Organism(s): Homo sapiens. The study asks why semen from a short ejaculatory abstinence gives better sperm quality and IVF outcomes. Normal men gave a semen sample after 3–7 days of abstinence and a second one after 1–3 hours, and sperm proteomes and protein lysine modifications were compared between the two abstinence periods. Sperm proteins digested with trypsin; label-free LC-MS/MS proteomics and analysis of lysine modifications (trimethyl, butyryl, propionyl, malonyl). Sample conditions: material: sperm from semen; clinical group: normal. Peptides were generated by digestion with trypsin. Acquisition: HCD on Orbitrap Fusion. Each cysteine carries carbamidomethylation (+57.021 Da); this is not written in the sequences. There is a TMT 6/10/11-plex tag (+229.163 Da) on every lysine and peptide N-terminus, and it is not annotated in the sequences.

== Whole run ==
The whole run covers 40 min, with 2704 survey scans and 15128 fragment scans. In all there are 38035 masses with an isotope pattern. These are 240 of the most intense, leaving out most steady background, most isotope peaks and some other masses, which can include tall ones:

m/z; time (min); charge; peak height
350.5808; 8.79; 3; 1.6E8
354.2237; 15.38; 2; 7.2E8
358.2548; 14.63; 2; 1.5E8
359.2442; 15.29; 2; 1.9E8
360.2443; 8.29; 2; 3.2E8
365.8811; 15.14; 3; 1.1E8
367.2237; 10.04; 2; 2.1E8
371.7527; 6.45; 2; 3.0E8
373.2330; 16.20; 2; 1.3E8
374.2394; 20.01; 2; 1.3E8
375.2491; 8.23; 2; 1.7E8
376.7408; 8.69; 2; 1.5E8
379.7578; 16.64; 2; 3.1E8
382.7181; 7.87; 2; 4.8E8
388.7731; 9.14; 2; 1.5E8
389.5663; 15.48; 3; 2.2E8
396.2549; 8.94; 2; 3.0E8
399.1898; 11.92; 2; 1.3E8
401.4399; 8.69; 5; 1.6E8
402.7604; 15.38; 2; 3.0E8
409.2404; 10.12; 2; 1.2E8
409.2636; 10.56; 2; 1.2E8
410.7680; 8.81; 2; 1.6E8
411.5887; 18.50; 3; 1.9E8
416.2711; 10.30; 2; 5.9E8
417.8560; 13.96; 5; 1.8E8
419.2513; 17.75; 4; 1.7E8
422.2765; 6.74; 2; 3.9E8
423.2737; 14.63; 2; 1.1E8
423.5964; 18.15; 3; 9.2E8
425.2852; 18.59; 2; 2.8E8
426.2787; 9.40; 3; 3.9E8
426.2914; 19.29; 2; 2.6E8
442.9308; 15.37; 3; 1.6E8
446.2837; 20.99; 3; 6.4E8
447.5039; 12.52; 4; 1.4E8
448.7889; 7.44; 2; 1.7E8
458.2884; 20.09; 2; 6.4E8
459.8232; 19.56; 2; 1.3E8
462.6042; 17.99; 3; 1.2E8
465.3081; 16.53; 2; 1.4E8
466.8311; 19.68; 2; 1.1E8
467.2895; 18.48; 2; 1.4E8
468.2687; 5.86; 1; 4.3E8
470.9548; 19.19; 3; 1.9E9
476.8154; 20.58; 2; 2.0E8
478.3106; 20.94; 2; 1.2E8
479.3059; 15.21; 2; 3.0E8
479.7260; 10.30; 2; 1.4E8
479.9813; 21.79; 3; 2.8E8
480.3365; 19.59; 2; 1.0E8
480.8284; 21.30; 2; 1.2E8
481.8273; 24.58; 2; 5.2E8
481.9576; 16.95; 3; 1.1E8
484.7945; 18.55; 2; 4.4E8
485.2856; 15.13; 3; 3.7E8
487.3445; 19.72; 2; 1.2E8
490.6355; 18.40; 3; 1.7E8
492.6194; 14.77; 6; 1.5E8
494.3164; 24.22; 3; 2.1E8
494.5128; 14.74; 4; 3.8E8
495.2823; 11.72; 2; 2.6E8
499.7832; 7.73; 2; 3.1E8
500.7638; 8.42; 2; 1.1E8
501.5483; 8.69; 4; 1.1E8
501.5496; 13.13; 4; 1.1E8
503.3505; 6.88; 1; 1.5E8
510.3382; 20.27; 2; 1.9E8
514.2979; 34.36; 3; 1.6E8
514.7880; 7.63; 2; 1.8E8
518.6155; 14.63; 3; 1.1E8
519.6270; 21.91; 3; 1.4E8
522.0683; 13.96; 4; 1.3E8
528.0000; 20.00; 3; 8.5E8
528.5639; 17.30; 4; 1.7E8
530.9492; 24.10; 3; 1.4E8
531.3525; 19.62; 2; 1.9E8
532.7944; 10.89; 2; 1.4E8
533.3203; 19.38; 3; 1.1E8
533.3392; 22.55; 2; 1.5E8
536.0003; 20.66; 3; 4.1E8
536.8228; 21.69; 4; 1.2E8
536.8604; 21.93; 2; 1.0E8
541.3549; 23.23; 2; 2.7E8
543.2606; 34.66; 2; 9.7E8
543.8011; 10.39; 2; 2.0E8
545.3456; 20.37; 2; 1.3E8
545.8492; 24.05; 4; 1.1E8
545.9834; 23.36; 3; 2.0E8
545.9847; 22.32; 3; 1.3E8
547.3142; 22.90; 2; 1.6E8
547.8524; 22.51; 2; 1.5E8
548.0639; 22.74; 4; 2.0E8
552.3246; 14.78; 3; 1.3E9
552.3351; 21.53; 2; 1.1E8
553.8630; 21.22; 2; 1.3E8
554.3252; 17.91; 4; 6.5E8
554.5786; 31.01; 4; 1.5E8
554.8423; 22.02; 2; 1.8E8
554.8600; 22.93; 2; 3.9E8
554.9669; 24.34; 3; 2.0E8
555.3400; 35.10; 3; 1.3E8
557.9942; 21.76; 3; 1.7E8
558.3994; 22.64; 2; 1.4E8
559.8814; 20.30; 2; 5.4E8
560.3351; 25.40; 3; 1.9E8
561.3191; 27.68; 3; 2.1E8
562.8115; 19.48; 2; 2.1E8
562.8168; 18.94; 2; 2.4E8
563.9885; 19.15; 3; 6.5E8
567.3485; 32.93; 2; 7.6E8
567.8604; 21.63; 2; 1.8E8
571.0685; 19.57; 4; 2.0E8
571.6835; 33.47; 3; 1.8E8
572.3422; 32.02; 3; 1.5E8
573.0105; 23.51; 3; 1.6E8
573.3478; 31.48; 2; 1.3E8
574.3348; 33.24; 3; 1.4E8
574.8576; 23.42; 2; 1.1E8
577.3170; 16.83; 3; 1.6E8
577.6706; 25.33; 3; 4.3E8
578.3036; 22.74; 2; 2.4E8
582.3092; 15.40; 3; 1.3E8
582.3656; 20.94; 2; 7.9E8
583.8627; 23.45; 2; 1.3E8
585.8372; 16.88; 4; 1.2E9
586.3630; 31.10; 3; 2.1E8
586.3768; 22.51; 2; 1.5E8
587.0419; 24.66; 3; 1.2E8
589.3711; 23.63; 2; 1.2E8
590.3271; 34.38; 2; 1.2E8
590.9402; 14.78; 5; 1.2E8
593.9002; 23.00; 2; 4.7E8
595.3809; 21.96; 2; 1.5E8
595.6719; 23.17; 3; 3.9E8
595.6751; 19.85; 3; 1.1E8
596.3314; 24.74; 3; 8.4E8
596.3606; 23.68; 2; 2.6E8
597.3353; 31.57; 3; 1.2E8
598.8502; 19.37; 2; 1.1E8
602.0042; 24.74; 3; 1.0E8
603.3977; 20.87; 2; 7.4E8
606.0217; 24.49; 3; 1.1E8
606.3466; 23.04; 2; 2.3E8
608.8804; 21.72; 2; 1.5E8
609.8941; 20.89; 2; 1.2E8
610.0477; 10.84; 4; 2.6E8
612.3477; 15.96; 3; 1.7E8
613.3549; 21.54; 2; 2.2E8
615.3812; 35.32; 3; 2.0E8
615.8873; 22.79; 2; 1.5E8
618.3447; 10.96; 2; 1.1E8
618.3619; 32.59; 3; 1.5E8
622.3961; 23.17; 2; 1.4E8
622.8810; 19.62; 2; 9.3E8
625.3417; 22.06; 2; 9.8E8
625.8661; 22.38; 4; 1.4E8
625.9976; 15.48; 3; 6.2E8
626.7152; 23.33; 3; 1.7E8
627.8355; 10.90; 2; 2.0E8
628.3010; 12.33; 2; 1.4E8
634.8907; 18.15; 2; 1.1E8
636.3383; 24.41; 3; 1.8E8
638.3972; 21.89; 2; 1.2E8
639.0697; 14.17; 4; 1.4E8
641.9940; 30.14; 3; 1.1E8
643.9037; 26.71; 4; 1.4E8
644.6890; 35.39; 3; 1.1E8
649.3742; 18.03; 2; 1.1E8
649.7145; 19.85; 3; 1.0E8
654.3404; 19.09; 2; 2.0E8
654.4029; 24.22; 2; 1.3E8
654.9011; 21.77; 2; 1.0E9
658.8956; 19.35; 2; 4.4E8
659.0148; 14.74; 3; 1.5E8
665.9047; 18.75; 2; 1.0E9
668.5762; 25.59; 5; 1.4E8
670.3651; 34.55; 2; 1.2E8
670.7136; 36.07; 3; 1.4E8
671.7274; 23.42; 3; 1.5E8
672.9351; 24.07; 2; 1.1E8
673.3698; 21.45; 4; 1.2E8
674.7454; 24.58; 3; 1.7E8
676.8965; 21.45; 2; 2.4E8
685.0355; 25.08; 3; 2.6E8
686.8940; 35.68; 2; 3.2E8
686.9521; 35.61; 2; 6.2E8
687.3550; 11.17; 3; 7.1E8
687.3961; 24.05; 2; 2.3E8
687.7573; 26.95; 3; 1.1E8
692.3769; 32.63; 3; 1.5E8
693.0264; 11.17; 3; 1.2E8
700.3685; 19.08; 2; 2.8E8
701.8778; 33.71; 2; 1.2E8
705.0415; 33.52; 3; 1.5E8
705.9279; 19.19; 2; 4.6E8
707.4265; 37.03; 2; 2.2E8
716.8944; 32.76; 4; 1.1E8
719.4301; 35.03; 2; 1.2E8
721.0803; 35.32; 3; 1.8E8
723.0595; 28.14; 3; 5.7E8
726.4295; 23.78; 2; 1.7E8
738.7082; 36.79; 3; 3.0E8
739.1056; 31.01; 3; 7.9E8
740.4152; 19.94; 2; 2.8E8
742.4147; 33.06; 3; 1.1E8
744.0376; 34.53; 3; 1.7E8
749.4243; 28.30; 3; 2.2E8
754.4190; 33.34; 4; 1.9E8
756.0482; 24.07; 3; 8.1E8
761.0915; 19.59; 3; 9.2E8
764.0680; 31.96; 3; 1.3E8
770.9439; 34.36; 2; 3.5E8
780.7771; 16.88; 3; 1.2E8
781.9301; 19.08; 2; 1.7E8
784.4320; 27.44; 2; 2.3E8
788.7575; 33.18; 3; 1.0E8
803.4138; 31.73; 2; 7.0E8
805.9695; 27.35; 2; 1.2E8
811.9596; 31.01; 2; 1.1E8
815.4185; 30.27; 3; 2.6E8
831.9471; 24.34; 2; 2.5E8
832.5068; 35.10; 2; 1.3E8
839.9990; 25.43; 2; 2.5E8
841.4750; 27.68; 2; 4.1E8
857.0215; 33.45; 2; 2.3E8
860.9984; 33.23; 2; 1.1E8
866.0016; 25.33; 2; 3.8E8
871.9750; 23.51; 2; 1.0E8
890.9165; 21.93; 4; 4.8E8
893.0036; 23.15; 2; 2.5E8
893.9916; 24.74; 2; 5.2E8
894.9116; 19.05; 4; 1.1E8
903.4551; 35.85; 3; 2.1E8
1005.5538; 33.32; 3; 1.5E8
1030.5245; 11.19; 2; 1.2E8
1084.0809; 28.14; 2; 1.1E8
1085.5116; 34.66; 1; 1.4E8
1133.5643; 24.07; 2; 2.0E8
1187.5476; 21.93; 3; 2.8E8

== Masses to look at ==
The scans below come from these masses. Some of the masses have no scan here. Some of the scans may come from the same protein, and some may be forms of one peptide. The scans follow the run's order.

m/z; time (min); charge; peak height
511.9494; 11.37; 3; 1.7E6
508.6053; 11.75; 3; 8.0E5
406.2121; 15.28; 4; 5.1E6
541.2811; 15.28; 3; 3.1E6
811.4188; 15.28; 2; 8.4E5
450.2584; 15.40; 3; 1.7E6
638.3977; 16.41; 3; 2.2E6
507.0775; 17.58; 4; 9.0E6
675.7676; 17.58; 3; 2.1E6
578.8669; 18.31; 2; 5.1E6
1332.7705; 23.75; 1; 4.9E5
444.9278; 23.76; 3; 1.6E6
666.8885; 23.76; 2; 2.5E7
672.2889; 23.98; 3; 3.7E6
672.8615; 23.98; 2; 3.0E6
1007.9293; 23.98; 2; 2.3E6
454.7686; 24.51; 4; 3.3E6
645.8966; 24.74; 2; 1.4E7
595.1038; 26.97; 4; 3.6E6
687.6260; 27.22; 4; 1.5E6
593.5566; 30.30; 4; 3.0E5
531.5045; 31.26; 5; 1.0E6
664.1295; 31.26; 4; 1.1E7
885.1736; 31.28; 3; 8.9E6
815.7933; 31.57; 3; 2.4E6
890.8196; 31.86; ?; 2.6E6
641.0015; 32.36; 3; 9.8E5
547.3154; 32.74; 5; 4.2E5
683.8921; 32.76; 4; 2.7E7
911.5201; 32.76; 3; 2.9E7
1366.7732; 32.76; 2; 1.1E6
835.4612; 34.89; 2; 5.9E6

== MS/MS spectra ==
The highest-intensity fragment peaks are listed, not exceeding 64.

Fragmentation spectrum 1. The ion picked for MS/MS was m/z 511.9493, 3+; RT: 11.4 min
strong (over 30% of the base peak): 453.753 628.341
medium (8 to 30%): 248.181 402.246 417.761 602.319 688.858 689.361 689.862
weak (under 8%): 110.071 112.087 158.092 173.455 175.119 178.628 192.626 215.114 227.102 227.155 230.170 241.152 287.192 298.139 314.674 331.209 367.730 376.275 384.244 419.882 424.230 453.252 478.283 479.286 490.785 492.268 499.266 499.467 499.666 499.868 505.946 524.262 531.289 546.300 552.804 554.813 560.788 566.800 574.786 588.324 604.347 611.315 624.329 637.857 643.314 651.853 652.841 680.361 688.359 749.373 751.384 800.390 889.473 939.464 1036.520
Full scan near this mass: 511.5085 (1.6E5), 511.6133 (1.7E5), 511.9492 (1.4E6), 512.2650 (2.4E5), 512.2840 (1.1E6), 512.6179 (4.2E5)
Ranked matches:
#1 GPPPRGDPEAVGR, probability 0.99
Source protein: Uncharacterized protein C1orf202 (C1orf202, A0A1W2PPE3)
What each peak is: 112.09 = immonium R-NH3, 158.09 = y(1)-NH3, 175.12 = y(1), 215.11 = y(2)-NH3, 227.10 = internal-PE, 230.17 = whole tag, 287.19 = b(1), 298.14 = internal-PEA, 314.67 = y(6)(2+), 331.21 = y(3), 367.73 = b(5)(2+), 384.24 = b(2), 402.25 = y(4), 453.75 = b(7)(2+), 505.95 = precursor-H2O(3+), 531.29 = y(5), 566.80 = b(9)(2+), 602.32 = b(10)(2+), 611.32 = y(6)-NH3, 624.33 = y(12)(2+), 628.34 = y(6), 651.85 = b(11)(2+), 680.36 = b(12)(2+), 800.39 = y(8), 889.47 = b(7)-NH3, 939.46 = y(9)-NH3, 1036.52 = y(10)-NH3

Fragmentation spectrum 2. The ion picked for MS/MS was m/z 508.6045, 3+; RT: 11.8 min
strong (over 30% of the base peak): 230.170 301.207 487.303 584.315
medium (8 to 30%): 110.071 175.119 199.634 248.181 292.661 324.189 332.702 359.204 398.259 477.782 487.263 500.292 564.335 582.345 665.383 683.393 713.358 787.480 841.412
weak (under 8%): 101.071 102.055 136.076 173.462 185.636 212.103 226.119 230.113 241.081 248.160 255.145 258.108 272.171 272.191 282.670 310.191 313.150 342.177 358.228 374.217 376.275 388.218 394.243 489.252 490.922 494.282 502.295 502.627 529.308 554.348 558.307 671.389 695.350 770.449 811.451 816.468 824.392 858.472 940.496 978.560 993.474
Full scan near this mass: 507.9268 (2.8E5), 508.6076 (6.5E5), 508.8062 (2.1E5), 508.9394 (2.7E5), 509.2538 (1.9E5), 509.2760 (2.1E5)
Ranked matches:
#1 APPSTQEPQSPR, probability 0.99
Source protein: Neuroendocrine secretory protein 55 (GNAS, O95467)
What each peak is: 101.07 = immonium Q, 102.06 = immonium E, 175.12 = y(1), 212.10 = internal-TQ-H2O, 226.12 = internal-PQ, 230.11 = internal-TQ, 230.17 = whole tag, 255.15 = y(2)-NH3, 258.11 = internal-QE, 272.17 = y(2), 292.66 = y(5)(2+), 301.21 = b(1), 313.15 = internal-PQS, 342.18 = y(3)-NH3, 359.20 = y(3), 398.26 = b(2), 487.26 = y(4), 554.35 = a(4), 564.34 = b(4)-H2O, 582.35 = b(4), 584.32 = y(5), 665.38 = b(5)-H2O, 683.39 = b(5), 695.35 = y(6)-H2O, 713.36 = y(6), 811.45 = b(6), 824.39 = y(7)-NH3, 841.41 = y(7), 940.50 = b(7)

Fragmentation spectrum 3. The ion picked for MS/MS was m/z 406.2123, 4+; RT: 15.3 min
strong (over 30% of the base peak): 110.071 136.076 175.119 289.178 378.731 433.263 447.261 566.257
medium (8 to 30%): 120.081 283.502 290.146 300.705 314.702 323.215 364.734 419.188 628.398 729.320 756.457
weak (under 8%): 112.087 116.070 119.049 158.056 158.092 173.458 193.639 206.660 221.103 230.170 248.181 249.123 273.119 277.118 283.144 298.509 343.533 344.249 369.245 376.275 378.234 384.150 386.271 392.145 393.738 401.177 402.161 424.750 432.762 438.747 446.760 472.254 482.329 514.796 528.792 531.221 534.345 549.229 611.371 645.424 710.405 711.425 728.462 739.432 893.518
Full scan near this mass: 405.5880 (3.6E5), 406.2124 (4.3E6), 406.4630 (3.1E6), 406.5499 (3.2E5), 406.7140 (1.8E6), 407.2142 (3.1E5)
Ranked matches:
#1 RIEQHYFEDR, probability 0.99
Source protein: Metaxin-2 (MTX2, O75431)
What each peak is: 110.07 = immonium H, 112.09 = immonium R-NH3, 120.08 = immonium F, 136.08 = immonium Y, 158.09 = y(1)-NH3, 175.12 = y(1), 193.64 = b(1)(2+), 230.17 = whole tag, 249.12 = internal-FE-CO, 273.12 = y(2)-NH3, 277.12 = internal-FE, 290.15 = y(2), 298.51 = b(5)(3+), 314.70 = b(3)(2+), 378.73 = b(4)(2+), 386.27 = b(1), 392.15 = internal-FED, 401.18 = y(3)-H2O, 402.16 = y(3)-NH3, 419.19 = y(3), 438.75 = b(5)-NH3(2+), 447.26 = b(5)(2+), 482.33 = b(2)-NH3, 528.79 = b(6)(2+), 549.23 = y(4)-NH3, 566.26 = y(4), 611.37 = b(3)-NH3, 628.40 = b(3), 728.46 = a(4), 729.32 = y(5), 739.43 = b(4)-NH3, 756.46 = b(4), 893.52 = b(5)

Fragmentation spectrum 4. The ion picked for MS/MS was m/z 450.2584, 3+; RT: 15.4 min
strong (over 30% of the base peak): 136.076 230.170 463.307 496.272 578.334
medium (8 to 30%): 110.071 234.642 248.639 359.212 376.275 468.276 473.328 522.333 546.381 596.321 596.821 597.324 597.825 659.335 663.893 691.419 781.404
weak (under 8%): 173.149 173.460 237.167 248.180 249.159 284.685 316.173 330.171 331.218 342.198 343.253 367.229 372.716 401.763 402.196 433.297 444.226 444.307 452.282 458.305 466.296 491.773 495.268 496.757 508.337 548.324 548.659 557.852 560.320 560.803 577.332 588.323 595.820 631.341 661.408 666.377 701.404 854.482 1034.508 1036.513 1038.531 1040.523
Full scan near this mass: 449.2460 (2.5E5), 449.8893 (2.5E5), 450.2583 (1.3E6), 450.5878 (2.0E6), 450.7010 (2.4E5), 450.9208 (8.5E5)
Ranked matches:
#1 HVAEDLGK with a sodium ion in place of a proton (+21.982 Da); the site is not settled, probability 0.40
Source protein: Trifunctional enzyme subunit alpha, mitochondrial (HADHA, P40939), if the peptide is right
What each peak is: 110.07 = immonium H, 230.17 = whole tag, 342.20 = y(4)(2+), 367.23 = b(1), 376.28 = y(1), 402.20 = b(5)(2+), 433.30 = y(2), 466.30 = b(2), 491.77 = y(7)(2+), 546.38 = y(3), 666.38 = b(4)

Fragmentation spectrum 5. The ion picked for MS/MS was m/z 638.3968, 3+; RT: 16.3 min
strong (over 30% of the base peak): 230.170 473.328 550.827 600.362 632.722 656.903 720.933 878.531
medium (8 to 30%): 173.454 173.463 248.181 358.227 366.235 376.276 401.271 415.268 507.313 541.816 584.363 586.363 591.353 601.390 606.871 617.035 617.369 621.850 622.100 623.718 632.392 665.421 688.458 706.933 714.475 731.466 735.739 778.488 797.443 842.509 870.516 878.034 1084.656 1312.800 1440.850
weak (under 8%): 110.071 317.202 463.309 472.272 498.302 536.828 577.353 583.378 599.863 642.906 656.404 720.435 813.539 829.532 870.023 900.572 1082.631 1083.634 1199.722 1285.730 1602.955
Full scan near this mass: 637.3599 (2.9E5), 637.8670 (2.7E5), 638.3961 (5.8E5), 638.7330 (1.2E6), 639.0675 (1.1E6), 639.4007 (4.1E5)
Ranked matches:
#1 QNKPSSVIQPK, probability 0.99
Source protein: CMT1A duplicated region transcript 4 protein (CDRT4, Q8N9R6)
What each peak is: 230.17 = whole tag, 358.23 = b(1), 376.28 = y(1), 415.27 = b(3)(2+), 472.27 = b(2), 473.33 = y(2), 498.30 = b(5)-H2O(2+), 507.31 = b(5)(2+), 541.82 = b(6)-H2O(2+), 550.83 = b(6)(2+), 583.38 = y(3)-H2O, 584.36 = y(3)-NH3, 591.35 = b(7)-H2O(2+), 600.36 = b(7)(2+), 601.39 = y(3), 632.39 = precursor-H2O(3+), 632.72 = precursor-NH3(3+), 656.90 = b(8)(2+), 714.48 = y(4), 720.93 = b(9)(2+), 778.49 = y(10)(2+), 813.54 = y(5), 829.53 = b(3), 900.57 = y(6), 1082.63 = b(6)-H2O, 1083.63 = b(6)-H2O+i, 1084.66 = y(8), 1199.72 = b(7), 1312.80 = b(8), 1440.85 = b(9)

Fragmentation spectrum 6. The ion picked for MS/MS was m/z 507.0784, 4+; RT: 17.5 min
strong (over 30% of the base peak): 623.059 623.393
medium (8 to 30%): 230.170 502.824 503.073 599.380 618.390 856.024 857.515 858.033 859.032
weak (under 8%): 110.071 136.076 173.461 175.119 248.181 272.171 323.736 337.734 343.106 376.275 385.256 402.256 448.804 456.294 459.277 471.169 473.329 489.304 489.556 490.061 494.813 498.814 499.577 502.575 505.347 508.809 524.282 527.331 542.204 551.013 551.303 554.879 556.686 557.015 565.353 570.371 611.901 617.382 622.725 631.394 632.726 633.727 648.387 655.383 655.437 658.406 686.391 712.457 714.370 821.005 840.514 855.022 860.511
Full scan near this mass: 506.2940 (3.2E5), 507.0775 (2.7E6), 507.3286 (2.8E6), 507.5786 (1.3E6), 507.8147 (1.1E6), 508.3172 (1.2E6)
Ranked matches:
#1 SKENVLYKK, probability 0.90
Source protein: 26S proteasome regulatory subunit 4 (PSMC1, P62191)
What each peak is: 136.08 = immonium Y, 230.17 = whole tag, 337.73 = b(2)(2+), 376.28 = y(1), 402.26 = b(3)(2+), 448.80 = y(3)(2+), 459.28 = b(4)(2+), 502.58 = precursor-H2O(4+), 502.82 = precursor-NH3(4+), 503.07 = precursor-NH3(4+)+i, 505.35 = y(4)(2+), 508.81 = b(5)(2+), 554.88 = y(5)(2+), 565.35 = b(6)(2+), 570.37 = y(8)(3+), 611.90 = y(6)(2+)
Looks chimeric with: VINVGQR (2+, m/z 507.82): 175.12 = y(1), 655.44 = b(4), 686.39 = y(6), 712.46 = b(5), 840.51 = b(6)

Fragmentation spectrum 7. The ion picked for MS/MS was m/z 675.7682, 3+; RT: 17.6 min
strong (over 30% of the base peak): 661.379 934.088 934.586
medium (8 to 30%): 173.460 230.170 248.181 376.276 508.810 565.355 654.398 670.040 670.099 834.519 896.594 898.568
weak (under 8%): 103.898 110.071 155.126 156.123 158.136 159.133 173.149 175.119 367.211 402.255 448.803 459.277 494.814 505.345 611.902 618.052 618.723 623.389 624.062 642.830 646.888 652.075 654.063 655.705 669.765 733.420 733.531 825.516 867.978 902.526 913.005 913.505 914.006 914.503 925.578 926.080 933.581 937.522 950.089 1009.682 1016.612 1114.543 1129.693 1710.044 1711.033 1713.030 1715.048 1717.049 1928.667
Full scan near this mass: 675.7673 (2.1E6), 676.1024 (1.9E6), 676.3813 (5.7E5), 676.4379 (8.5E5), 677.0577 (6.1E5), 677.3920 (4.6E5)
The same neutral mass as scan 6, at another charge and at about the same time. Recurring here: that scan's b(3)(2+), b(4)(2+), b(5)(2+), b(6)(2+), y(1), y(3)(2+), y(4)(2+) and y(6)(2+).
Ranked matches:
#1 SKENVLYKK, probability 0.99
Source protein: 26S proteasome regulatory subunit 4 (PSMC1, P62191)
What each peak is: 230.17 = whole tag, 376.28 = y(1), 402.26 = b(3)(2+), 448.80 = y(3)(2+), 459.28 = b(4)(2+), 505.35 = y(4)(2+), 508.81 = b(5)(2+), 565.36 = b(6)(2+), 611.90 = y(6)(2+), 646.89 = b(7)(2+), 669.77 = precursor-H2O(3+), 670.10 = precursor-NH3(3+), 733.53 = y(2), 825.52 = b(8)(2+), 896.59 = y(3), 1009.68 = y(4), 1016.61 = b(5), 1129.69 = b(6)

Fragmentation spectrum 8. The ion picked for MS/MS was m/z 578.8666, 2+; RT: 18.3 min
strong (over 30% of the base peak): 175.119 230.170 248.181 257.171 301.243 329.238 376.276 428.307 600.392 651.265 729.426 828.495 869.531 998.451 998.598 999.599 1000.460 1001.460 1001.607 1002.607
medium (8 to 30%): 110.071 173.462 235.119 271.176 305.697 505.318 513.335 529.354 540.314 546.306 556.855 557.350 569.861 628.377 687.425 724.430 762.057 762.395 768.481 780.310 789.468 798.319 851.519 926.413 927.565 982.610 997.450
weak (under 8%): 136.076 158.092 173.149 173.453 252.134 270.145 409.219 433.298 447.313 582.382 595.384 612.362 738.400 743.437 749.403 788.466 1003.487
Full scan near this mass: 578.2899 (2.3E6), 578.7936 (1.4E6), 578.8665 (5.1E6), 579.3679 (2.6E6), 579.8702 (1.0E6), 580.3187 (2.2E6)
Ranked matches:
#1 VVTAPATIR, probability 0.99
Source protein: Matrix-remodeling-associated protein 5 (MXRA5, Q9NR99)
What each peak is: 158.09 = y(1)-NH3, 175.12 = y(1), 230.17 = whole tag, 252.13 = internal-TAP-H2O, 270.15 = internal-TAP, 271.18 = y(2)-NH3, 301.24 = a(1), 329.24 = b(1), 428.31 = b(2), 529.35 = b(3), 540.31 = y(5)-NH3, 569.86 = precursor-H2O(2+), 582.38 = b(4)-H2O, 600.39 = b(4), 628.38 = y(6), 729.43 = y(7), 768.48 = b(6), 828.50 = y(8), 851.52 = b(7)-H2O, 869.53 = b(7), 982.61 = b(8)

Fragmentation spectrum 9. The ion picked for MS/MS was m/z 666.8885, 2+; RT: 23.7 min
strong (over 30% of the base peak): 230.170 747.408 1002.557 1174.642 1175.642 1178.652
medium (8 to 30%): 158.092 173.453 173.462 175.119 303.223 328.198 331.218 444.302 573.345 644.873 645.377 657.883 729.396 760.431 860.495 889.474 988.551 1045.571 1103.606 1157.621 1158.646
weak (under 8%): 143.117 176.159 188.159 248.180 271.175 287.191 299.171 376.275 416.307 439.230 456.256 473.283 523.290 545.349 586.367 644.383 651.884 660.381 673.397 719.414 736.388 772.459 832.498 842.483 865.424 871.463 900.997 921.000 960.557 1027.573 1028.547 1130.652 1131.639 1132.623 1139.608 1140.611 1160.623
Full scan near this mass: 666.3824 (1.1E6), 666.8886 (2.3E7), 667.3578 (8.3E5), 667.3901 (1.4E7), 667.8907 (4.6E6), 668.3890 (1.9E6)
Ranked matches:
#1 TLESSIQGLR, probability 0.99
Source protein: Actin-related protein 2/3 complex subunit 1A (ARPC1A, Q92747)
What each peak is: 158.09 = y(1)-NH3, 175.12 = y(1), 230.17 = whole tag, 271.18 = y(2)-NH3, 299.17 = internal-IQG, 303.22 = a(1), 328.20 = y(3)-NH3, 331.22 = b(1), 416.31 = a(2), 444.30 = b(2), 456.26 = y(4)-NH3, 473.28 = y(4), 545.35 = a(3), 573.35 = b(3), 586.37 = y(5), 657.88 = precursor-H2O(2+), 660.38 = b(4), 673.40 = y(6), 719.41 = a(5), 729.40 = b(5)-H2O, 747.41 = b(5), 760.43 = y(7), 832.50 = a(6), 842.48 = b(6)-H2O, 860.50 = b(6), 871.46 = y(8)-H2O, 889.47 = y(8), 960.56 = a(7), 988.55 = b(7), 1002.56 = y(9), 1028.55 = b(8)-NH3, 1045.57 = b(8), 1158.65 = b(9)

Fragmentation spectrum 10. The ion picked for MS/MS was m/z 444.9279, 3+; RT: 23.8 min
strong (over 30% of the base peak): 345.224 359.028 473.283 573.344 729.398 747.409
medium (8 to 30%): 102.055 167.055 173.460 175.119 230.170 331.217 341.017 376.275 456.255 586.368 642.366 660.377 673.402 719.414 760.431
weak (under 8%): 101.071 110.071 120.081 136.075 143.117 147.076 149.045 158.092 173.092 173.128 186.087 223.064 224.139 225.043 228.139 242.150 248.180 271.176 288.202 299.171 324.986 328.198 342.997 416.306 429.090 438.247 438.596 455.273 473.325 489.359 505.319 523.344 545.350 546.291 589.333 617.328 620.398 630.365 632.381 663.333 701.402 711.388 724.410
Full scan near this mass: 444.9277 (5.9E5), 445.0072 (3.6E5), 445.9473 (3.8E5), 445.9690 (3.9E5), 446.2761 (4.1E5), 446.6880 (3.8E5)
The same neutral mass as scan 9, at another charge and at about the same time. Shared peaks include scan 9's b(3), b(4), b(5), y(1), y(4), y(5), y(6) and y(7).
Ranked matches:
#1 TLESSIQGLR, probability 0.99
Source protein: Actin-related protein 2/3 complex subunit 1A (ARPC1A, Q92747)
What each peak is: 101.07 = immonium Q, 102.06 = immonium E, 158.09 = y(1)-NH3, 175.12 = y(1), 186.09 = internal-QG, 230.17 = whole tag, 242.15 = internal-IQ, 271.18 = y(2)-NH3, 288.20 = y(2), 299.17 = internal-IQG, 328.20 = y(3)-NH3, 331.22 = b(1), 345.22 = y(3), 416.31 = a(2), 455.27 = y(4)-H2O, 456.26 = y(4)-NH3, 473.28 = y(4), 545.35 = a(3), 573.34 = b(3), 586.37 = y(5), 632.38 = a(4), 642.37 = b(4)-H2O, 660.38 = b(4), 673.40 = y(6), 719.41 = a(5), 729.40 = b(5)-H2O, 747.41 = b(5), 760.43 = y(7)

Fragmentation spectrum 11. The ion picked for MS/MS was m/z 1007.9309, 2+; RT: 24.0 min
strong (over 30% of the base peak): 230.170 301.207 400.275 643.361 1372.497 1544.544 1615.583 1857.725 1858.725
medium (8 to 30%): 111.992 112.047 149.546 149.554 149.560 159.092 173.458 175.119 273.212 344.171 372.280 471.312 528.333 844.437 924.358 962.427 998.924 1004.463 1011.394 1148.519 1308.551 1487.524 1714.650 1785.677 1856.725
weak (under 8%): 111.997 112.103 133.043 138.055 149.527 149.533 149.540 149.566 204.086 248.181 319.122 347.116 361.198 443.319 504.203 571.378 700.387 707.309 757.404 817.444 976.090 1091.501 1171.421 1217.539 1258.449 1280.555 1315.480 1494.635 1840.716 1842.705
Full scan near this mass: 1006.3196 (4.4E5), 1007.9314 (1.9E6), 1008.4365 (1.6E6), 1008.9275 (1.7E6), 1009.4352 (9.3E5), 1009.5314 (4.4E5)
Ranked matches:
#1 AVAGDGGSCSGCWCWR, probability 0.99
Source protein: Uncharacterized protein C1orf202 (C1orf202, A0A1W2PPE3)
What each peak is: 133.04 = immonium C(cam), 159.09 = immonium W, 175.12 = y(1), 230.17 = whole tag, 273.21 = a(1), 301.21 = b(1), 319.12 = internal-CW-CO, 344.17 = y(2)-NH3, 347.12 = internal-CW, 361.20 = y(2), 372.28 = a(2), 400.28 = b(2), 443.32 = a(3), 471.31 = b(3), 504.20 = y(3)-NH3, 528.33 = b(4), 643.36 = b(5), 700.39 = b(6), 707.31 = y(4), 757.40 = b(7), 844.44 = b(8), 924.36 = y(6), 998.92 = precursor-H2O(2+), 1004.46 = b(9), 1011.39 = y(7), 1091.50 = b(10), 1148.52 = b(11), 1171.42 = y(8), 1258.45 = y(9), 1280.56 = a(12), 1308.55 = b(12), 1315.48 = y(10), 1372.50 = y(11), 1487.52 = y(12), 1494.64 = b(13), 1544.54 = y(13), 1615.58 = y(14), 1714.65 = y(15)

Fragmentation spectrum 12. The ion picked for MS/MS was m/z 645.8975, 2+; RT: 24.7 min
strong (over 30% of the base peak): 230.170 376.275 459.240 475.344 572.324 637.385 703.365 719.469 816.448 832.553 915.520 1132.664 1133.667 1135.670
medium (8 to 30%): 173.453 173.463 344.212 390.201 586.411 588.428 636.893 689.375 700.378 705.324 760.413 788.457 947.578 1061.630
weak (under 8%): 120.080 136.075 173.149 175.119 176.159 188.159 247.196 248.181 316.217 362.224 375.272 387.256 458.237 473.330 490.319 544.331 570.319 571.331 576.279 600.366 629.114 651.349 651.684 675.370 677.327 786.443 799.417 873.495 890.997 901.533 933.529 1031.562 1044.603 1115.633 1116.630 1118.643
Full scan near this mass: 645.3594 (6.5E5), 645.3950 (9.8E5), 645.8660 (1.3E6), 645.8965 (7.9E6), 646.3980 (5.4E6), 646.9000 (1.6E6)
Ranked matches:
#1 NDIMLVK, probability 0.50
#2 NDLMLVK, probability 0.50
Source protein: Granzyme K (GZMK, P49863) (or a close relative)
What each peak is under the best match: 230.17 = whole tag, 316.22 = a(1), 344.21 = b(1), 376.28 = y(1), 459.24 = b(2), 475.34 = y(2), 544.33 = a(3), 572.32 = b(3), 588.43 = y(3), 636.89 = precursor-H2O(2+), 637.39 = precursor-NH3(2+), 675.37 = a(4), 703.37 = b(4), 719.47 = y(4), 788.46 = a(5), 799.42 = b(5)-NH3, 816.45 = b(5), 832.55 = y(5), 915.52 = b(6), 947.58 = y(6)

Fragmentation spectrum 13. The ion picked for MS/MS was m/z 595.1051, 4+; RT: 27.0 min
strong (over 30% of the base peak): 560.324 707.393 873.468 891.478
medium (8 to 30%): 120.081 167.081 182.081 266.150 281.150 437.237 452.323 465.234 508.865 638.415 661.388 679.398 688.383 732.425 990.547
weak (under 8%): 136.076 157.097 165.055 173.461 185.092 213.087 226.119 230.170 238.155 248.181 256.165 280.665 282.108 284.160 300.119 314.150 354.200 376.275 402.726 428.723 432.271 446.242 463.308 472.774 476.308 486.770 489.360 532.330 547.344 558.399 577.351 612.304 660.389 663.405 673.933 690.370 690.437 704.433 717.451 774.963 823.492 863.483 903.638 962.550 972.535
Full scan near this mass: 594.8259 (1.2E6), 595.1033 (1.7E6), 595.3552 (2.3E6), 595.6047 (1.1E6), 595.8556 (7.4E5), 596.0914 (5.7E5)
Ranked matches:
#1 VFANAPDSACVIGLKK, probability 0.99
Source protein: ATP-dependent 6-phosphofructokinase, liver type (PFKL, P17858)
What each peak is: 120.08 = immonium F, 230.17 = whole tag, 376.28 = y(1), 452.32 = y(4)(2+), 476.31 = b(2), 508.87 = y(5)(2+), 547.34 = b(3), 558.40 = y(6)(2+), 638.42 = y(7)(2+), 661.39 = b(4), 673.93 = y(8)(2+), 704.43 = a(5), 717.45 = y(9)(2+), 732.43 = b(5), 774.96 = y(10)(2+), 823.49 = y(11)(2+), 903.64 = y(4)

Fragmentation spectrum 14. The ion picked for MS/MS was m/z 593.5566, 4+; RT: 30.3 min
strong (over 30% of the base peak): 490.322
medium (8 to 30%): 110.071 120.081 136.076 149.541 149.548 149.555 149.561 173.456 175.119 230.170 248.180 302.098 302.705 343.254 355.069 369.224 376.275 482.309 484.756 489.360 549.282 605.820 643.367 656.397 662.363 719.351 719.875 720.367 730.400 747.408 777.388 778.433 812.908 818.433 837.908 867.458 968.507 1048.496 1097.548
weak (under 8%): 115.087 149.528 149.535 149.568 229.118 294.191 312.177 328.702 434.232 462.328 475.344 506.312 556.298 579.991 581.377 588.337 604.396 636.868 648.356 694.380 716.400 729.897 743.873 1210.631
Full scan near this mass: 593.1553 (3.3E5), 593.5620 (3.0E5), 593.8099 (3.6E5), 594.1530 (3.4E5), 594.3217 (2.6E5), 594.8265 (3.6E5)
Ranked matches:
#1 LFPCADDLLETHSHFLAR, probability 0.99
Source protein: Rho guanine nucleotide exchange factor 18 (ARHGEF18, Q6ZSZ5)
What each peak is: 110.07 = immonium H, 120.08 = immonium F, 175.12 = y(1), 229.12 = internal-DL, 230.17 = whole tag, 302.10 = internal-ADD, 343.25 = b(1), 434.23 = y(7)(2+), 462.33 = a(2), 484.76 = y(8)(2+), 490.32 = b(2), 506.31 = y(4), 549.28 = y(9)(2+), 605.82 = y(10)(2+), 643.37 = y(5), 662.36 = y(11)(2+), 719.88 = y(12)(2+), 730.40 = y(6), 747.41 = b(4), 777.39 = y(13)(2+), 812.91 = y(14)(2+), 867.46 = y(7), 968.51 = y(8), 1048.50 = b(7), 1097.55 = y(9), 1210.63 = y(10)

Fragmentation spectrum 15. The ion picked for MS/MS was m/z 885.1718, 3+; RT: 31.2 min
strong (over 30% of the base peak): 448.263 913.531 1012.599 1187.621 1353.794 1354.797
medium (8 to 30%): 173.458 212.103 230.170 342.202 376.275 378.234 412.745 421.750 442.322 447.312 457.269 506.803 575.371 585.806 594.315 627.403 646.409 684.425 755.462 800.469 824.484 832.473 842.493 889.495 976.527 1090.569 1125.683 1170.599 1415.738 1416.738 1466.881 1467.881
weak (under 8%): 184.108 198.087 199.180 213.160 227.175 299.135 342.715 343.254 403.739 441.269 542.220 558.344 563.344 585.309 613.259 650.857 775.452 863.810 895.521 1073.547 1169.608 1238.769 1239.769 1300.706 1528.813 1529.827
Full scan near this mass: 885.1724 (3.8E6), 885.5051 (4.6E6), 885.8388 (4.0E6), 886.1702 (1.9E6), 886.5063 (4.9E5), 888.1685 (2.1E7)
Ranked matches:
#1 LVGQGASAVLLDLPNSGGEAQAK, probability 0.99
Source protein: 3-hydroxyacyl-CoA dehydrogenase type-2 (HSD17B10, Q99714)
What each peak is: 184.11 = internal-PN-CO, 199.18 = internal-LL-CO, 212.10 = internal-PN, 213.16 = internal-VL, 227.18 = internal-LL, 230.17 = whole tag, 299.14 = internal-PNS, 342.20 = internal-LLD, 343.25 = b(1), 376.28 = y(1), 441.27 = internal-VLLD, 442.32 = b(2), 447.31 = y(2), 542.22 = internal-PNSGGE, 558.34 = y(3)-NH3, 575.37 = y(3), 585.31 = y(10)-H2O(2+), 585.81 = y(10)-NH3(2+), 594.32 = y(10)(2+), 627.40 = b(4), 646.41 = y(4), 650.86 = y(11)(2+), 684.43 = b(5), 755.46 = b(6), 775.45 = y(5), 824.48 = b(7)-H2O, 832.47 = y(6), 842.49 = b(7), 889.50 = y(7), 895.52 = b(8)-H2O, 913.53 = b(8), 976.53 = y(8), 1012.60 = b(9), 1073.55 = y(9)-NH3, 1090.57 = y(9), 1125.68 = b(10), 1169.61 = y(10)-H2O, 1170.60 = y(10)-NH3, 1187.62 = y(10), 1238.77 = b(11), 1239.77 = b(11)+i, 1300.71 = y(11), 1353.79 = b(12), 1354.80 = b(12)+i, 1415.74 = y(12), 1416.74 = y(12)+i, 1466.88 = b(13), 1467.88 = b(13)+i, 1528.81 = y(13), 1529.83 = y(13)+i

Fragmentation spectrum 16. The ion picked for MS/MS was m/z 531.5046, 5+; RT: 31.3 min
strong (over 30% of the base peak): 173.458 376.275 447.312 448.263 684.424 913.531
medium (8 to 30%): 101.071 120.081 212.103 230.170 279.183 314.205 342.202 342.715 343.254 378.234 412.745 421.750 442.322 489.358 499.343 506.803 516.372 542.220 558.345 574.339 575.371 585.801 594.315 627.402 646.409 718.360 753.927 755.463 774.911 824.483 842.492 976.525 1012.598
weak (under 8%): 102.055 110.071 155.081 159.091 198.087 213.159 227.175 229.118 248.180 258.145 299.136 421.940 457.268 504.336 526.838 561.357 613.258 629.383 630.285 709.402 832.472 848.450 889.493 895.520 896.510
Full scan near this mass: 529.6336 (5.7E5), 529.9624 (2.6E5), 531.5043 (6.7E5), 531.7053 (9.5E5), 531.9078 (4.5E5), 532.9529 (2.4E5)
The same neutral mass as scan 15, in a different charge state and at about the same time. The peaks in common include scan 15's y(1), y(2), y(3), y(4), y(6), y(7), y(8) and y(10)(2+).
Ranked matches:
#1 LVGQGASAVLLDLPNSGGEAQAK, probability 0.99
Source protein: 3-hydroxyacyl-CoA dehydrogenase type-2 (HSD17B10, Q99714)
What each peak is: 101.07 = immonium Q, 102.06 = immonium E, 212.10 = internal-PN, 213.16 = internal-VL, 227.18 = internal-LL, 229.12 = internal-LD, 230.17 = whole tag, 258.15 = internal-SAV, 299.14 = internal-PNS, 342.20 = internal-LLD, 343.25 = b(1), 376.28 = y(1), 442.32 = b(2), 447.31 = y(2), 499.34 = b(3), 542.22 = internal-PNSGGE, 558.35 = y(3)-NH3, 575.37 = y(3), 585.80 = y(10)-NH3(2+), 594.32 = y(10)(2+), 627.40 = b(4), 629.38 = y(4)-NH3, 646.41 = y(4), 684.42 = b(5), 755.46 = b(6), 824.48 = b(7)-H2O, 832.47 = y(6), 842.49 = b(7), 889.49 = y(7), 895.52 = b(8)-H2O, 896.51 = b(8)-NH3, 913.53 = b(8), 976.53 = y(8), 1012.60 = b(9)

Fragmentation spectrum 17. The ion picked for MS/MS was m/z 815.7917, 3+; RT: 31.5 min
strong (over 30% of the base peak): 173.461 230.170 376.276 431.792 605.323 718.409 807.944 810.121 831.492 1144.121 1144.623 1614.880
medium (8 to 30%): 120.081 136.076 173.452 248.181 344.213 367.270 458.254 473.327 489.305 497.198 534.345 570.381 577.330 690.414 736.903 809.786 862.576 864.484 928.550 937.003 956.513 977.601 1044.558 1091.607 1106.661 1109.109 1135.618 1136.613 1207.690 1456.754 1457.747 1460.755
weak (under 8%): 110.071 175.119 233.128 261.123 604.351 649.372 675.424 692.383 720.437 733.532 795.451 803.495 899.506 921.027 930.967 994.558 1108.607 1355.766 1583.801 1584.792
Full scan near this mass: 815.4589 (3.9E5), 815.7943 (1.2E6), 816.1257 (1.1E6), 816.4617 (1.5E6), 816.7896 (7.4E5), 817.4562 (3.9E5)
Ranked matches:
#1 NNFLLPYFTEDEKK, probability 0.99
Source protein: Klotho (KL, Q9UEF7)
What each peak is: 120.08 = immonium F, 136.08 = immonium Y, 230.17 = whole tag, 233.13 = internal-PY-CO, 261.12 = internal-PY, 344.21 = b(1), 367.27 = y(2)(2+), 376.28 = y(1), 431.79 = y(3)(2+), 458.25 = b(2), 489.31 = y(4)(2+), 577.33 = a(3), 604.35 = y(6)(2+), 605.32 = b(3), 690.41 = a(4), 718.41 = b(4), 733.53 = y(2), 803.50 = a(5), 807.94 = y(9)(2+), 809.79 = precursor-H2O(3+), 810.12 = precursor-NH3(3+), 831.49 = b(5), 862.58 = y(3), 864.48 = y(10)(2+), 921.03 = y(11)(2+), 928.55 = b(6), 977.60 = y(4), 994.56 = y(12)(2+), 1091.61 = b(7), 1207.69 = y(6), 1583.80 = b(11), 1584.79 = b(11)+i, 1614.88 = y(9)

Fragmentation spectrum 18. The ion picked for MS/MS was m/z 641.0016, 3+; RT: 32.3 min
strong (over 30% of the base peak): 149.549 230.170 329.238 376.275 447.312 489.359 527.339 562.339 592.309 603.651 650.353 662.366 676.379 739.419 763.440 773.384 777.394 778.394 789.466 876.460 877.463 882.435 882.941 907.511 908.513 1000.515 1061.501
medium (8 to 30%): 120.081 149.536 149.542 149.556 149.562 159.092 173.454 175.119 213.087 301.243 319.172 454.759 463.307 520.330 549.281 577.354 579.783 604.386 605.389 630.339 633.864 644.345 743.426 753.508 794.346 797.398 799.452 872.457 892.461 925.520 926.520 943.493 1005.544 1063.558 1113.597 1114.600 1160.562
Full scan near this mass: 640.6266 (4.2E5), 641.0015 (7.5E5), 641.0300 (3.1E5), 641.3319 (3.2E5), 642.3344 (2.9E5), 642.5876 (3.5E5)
Ranked matches:
#1 FLCLPPGITVCDSGR, probability 0.90
Source protein: Vacuolar protein sorting-associated protein 11 homolog (VPS11, Q9H270)
What each peak is: 120.08 = immonium F, 175.12 = y(1), 230.17 = whole tag, 319.17 = y(3), 579.78 = y(11)(2+), 650.35 = b(3), 763.44 = b(4), 794.35 = y(7), 1061.50 = y(10)

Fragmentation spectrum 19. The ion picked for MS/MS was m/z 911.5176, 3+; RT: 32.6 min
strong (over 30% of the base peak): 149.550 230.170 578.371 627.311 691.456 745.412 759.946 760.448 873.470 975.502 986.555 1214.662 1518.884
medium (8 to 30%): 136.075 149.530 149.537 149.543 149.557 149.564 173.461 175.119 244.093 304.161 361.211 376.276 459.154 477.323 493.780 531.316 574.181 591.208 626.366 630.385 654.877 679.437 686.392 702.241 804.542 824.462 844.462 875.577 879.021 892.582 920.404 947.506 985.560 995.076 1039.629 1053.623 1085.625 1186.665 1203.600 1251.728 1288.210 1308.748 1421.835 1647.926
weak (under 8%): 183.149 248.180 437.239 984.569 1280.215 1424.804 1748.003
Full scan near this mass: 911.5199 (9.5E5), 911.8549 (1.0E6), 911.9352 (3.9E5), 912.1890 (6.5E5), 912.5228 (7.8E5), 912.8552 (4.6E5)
Ranked matches:
#1 MGLVDQLVEPLGPGLKPPEER, probability 0.99
Source protein: Trifunctional enzyme subunit alpha, mitochondrial (HADHA, P40939)
What each peak is: 175.12 = y(1), 230.17 = whole tag, 244.09 = internal-DQ, 304.16 = y(2), 361.21 = b(1), 531.32 = b(3), 626.37 = y(9)(2+), 627.31 = y(5), 630.39 = b(4), 654.88 = y(10)(2+), 745.41 = b(5), 759.95 = y(12)(2+), 760.45 = y(12)(2+)+i, 824.46 = y(13)(2+), 873.47 = b(6), 984.57 = y(6), 985.56 = y(16)-H2O(2+), 986.56 = b(7), 1053.62 = b(16)(2+), 1085.63 = b(8), 1186.67 = y(20)(2+), 1214.66 = b(9), 1251.73 = y(9), 1308.75 = y(10), 1421.84 = y(11), 1424.80 = b(11), 1518.88 = y(12), 1647.93 = y(13)

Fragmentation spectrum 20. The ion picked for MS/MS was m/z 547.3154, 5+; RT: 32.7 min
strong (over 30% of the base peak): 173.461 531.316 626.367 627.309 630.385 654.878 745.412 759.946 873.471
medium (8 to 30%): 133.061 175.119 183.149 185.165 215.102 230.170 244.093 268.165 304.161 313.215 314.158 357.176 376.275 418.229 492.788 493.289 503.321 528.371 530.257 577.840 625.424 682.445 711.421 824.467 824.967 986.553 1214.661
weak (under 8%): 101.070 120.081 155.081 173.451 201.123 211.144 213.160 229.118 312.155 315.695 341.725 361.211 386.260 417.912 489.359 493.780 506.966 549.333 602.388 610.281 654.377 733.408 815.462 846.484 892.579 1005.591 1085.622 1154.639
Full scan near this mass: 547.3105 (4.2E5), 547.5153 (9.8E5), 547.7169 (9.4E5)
The same neutral mass as scan 19, at another charge and at about the same time. The peaks in common include that scan's b(9), y(1), y(2), y(5), y(9)(2+), y(10)(2+), y(12)(2+) and y(13)(2+).
Ranked matches:
#1 MGLVDQLVEPLGPGLKPPEER, probability 0.99
Source protein: Trifunctional enzyme subunit alpha, mitochondrial (HADHA, P40939)
What each peak is: 101.07 = immonium Q, 155.08 = internal-GP, 175.12 = y(1), 183.15 = internal-PL-CO, 185.17 = internal-LV-CO, 201.12 = internal-VE-CO, 211.14 = internal-PL, 213.16 = internal-LV, 215.10 = internal-VD, 229.12 = internal-VE, 230.17 = whole tag, 244.09 = internal-DQ, 268.17 = internal-PLG, 304.16 = y(2), 314.16 = y(5)(2+), 357.18 = internal-DQL, 361.21 = b(1), 417.91 = y(9)(3+), 418.23 = b(2), 492.79 = y(6)(2+), 493.29 = y(6)(2+)+i, 503.32 = a(3), 506.97 = y(12)(3+), 528.37 = internal-GLK, 530.26 = y(4), 531.32 = b(3), 549.33 = y(7)(2+), 577.84 = y(8)(2+), 602.39 = a(4), 610.28 = y(5)-NH3, 625.42 = internal-PGLK, 626.37 = y(9)(2+), 627.31 = y(5), 630.39 = b(4), 654.88 = y(10)(2+), 711.42 = y(11)(2+), 745.41 = b(5), 759.95 = y(12)(2+), 815.46 = y(13)-H2O(2+), 824.47 = y(13)(2+), 824.97 = y(13)(2+)+i, 873.47 = b(6), 986.55 = b(7), 1085.62 = b(8), 1214.66 = b(9)

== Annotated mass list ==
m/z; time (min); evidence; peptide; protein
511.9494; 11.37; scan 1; GPPPRGDPEAVGR; C1orf202
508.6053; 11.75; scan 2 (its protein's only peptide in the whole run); APPSTQEPQSPR; GNAS (rests on one peptide)
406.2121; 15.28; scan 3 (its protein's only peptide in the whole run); RIEQHYFEDR; MTX2 (rests on one peptide)
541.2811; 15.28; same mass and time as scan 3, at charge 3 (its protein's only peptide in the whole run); RIEQHYFEDR; MTX2 (rests on one peptide)
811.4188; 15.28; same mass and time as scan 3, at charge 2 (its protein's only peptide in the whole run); RIEQHYFEDR; MTX2 (rests on one peptide)
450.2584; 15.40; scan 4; HVAEDLGK with a sodium ion in place of a proton (+21.982 Da); the site is not settled (only a guess); HADHA, if the peptide is right
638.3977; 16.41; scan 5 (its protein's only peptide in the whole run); QNKPSSVIQPK; CDRT4 (rests on one peptide)
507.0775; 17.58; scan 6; SKENVLYKK; PSMC1
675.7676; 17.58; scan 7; SKENVLYKK; PSMC1
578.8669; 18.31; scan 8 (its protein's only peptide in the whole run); VVTAPATIR; MXRA5 (rests on one peptide)
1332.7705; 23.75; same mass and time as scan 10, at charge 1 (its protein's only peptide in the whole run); TLESSIQGLR; ARPC1A (rests on one peptide)
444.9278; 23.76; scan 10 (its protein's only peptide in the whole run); TLESSIQGLR; ARPC1A (rests on one peptide)
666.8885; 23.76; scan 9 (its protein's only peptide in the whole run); TLESSIQGLR; ARPC1A (rests on one peptide)
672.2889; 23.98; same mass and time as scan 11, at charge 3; AVAGDGGSCSGCWCWR; C1orf202
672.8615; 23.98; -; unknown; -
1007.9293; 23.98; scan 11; AVAGDGGSCSGCWCWR; C1orf202
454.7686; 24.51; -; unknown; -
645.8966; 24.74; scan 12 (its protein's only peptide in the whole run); NDIMLVK (I or L uncertain); GZMK (or a close relative) (rests on one peptide)
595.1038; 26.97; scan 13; VFANAPDSACVIGLKK; PFKL
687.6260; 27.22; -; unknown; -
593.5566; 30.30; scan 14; LFPCADDLLETHSHFLAR; ARHGEF18
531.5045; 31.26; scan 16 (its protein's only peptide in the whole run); LVGQGASAVLLDLPNSGGEAQAK; HSD17B10 (rests on one peptide)
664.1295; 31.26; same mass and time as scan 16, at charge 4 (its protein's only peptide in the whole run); LVGQGASAVLLDLPNSGGEAQAK; HSD17B10 (rests on one peptide)
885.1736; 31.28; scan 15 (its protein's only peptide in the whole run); LVGQGASAVLLDLPNSGGEAQAK; HSD17B10 (rests on one peptide)
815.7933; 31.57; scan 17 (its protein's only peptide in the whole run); NNFLLPYFTEDEKK; KL (rests on one peptide)
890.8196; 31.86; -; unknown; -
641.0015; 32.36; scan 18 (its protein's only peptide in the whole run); FLCLPPGITVCDSGR; VPS11 (rests on one peptide)
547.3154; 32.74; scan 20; MGLVDQLVEPLGPGLKPPEER; HADHA
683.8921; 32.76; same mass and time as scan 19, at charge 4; MGLVDQLVEPLGPGLKPPEER; HADHA
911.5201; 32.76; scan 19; MGLVDQLVEPLGPGLKPPEER; HADHA
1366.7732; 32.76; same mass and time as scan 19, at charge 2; MGLVDQLVEPLGPGLKPPEER; HADHA
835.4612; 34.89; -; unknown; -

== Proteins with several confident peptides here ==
- Scans 1 and 11: 2 peptides of Uncharacterized protein C1orf202 (C1orf202, A0A1W2PPE3). These scans cover residues 28-40 and 42-57 of its 182 residues.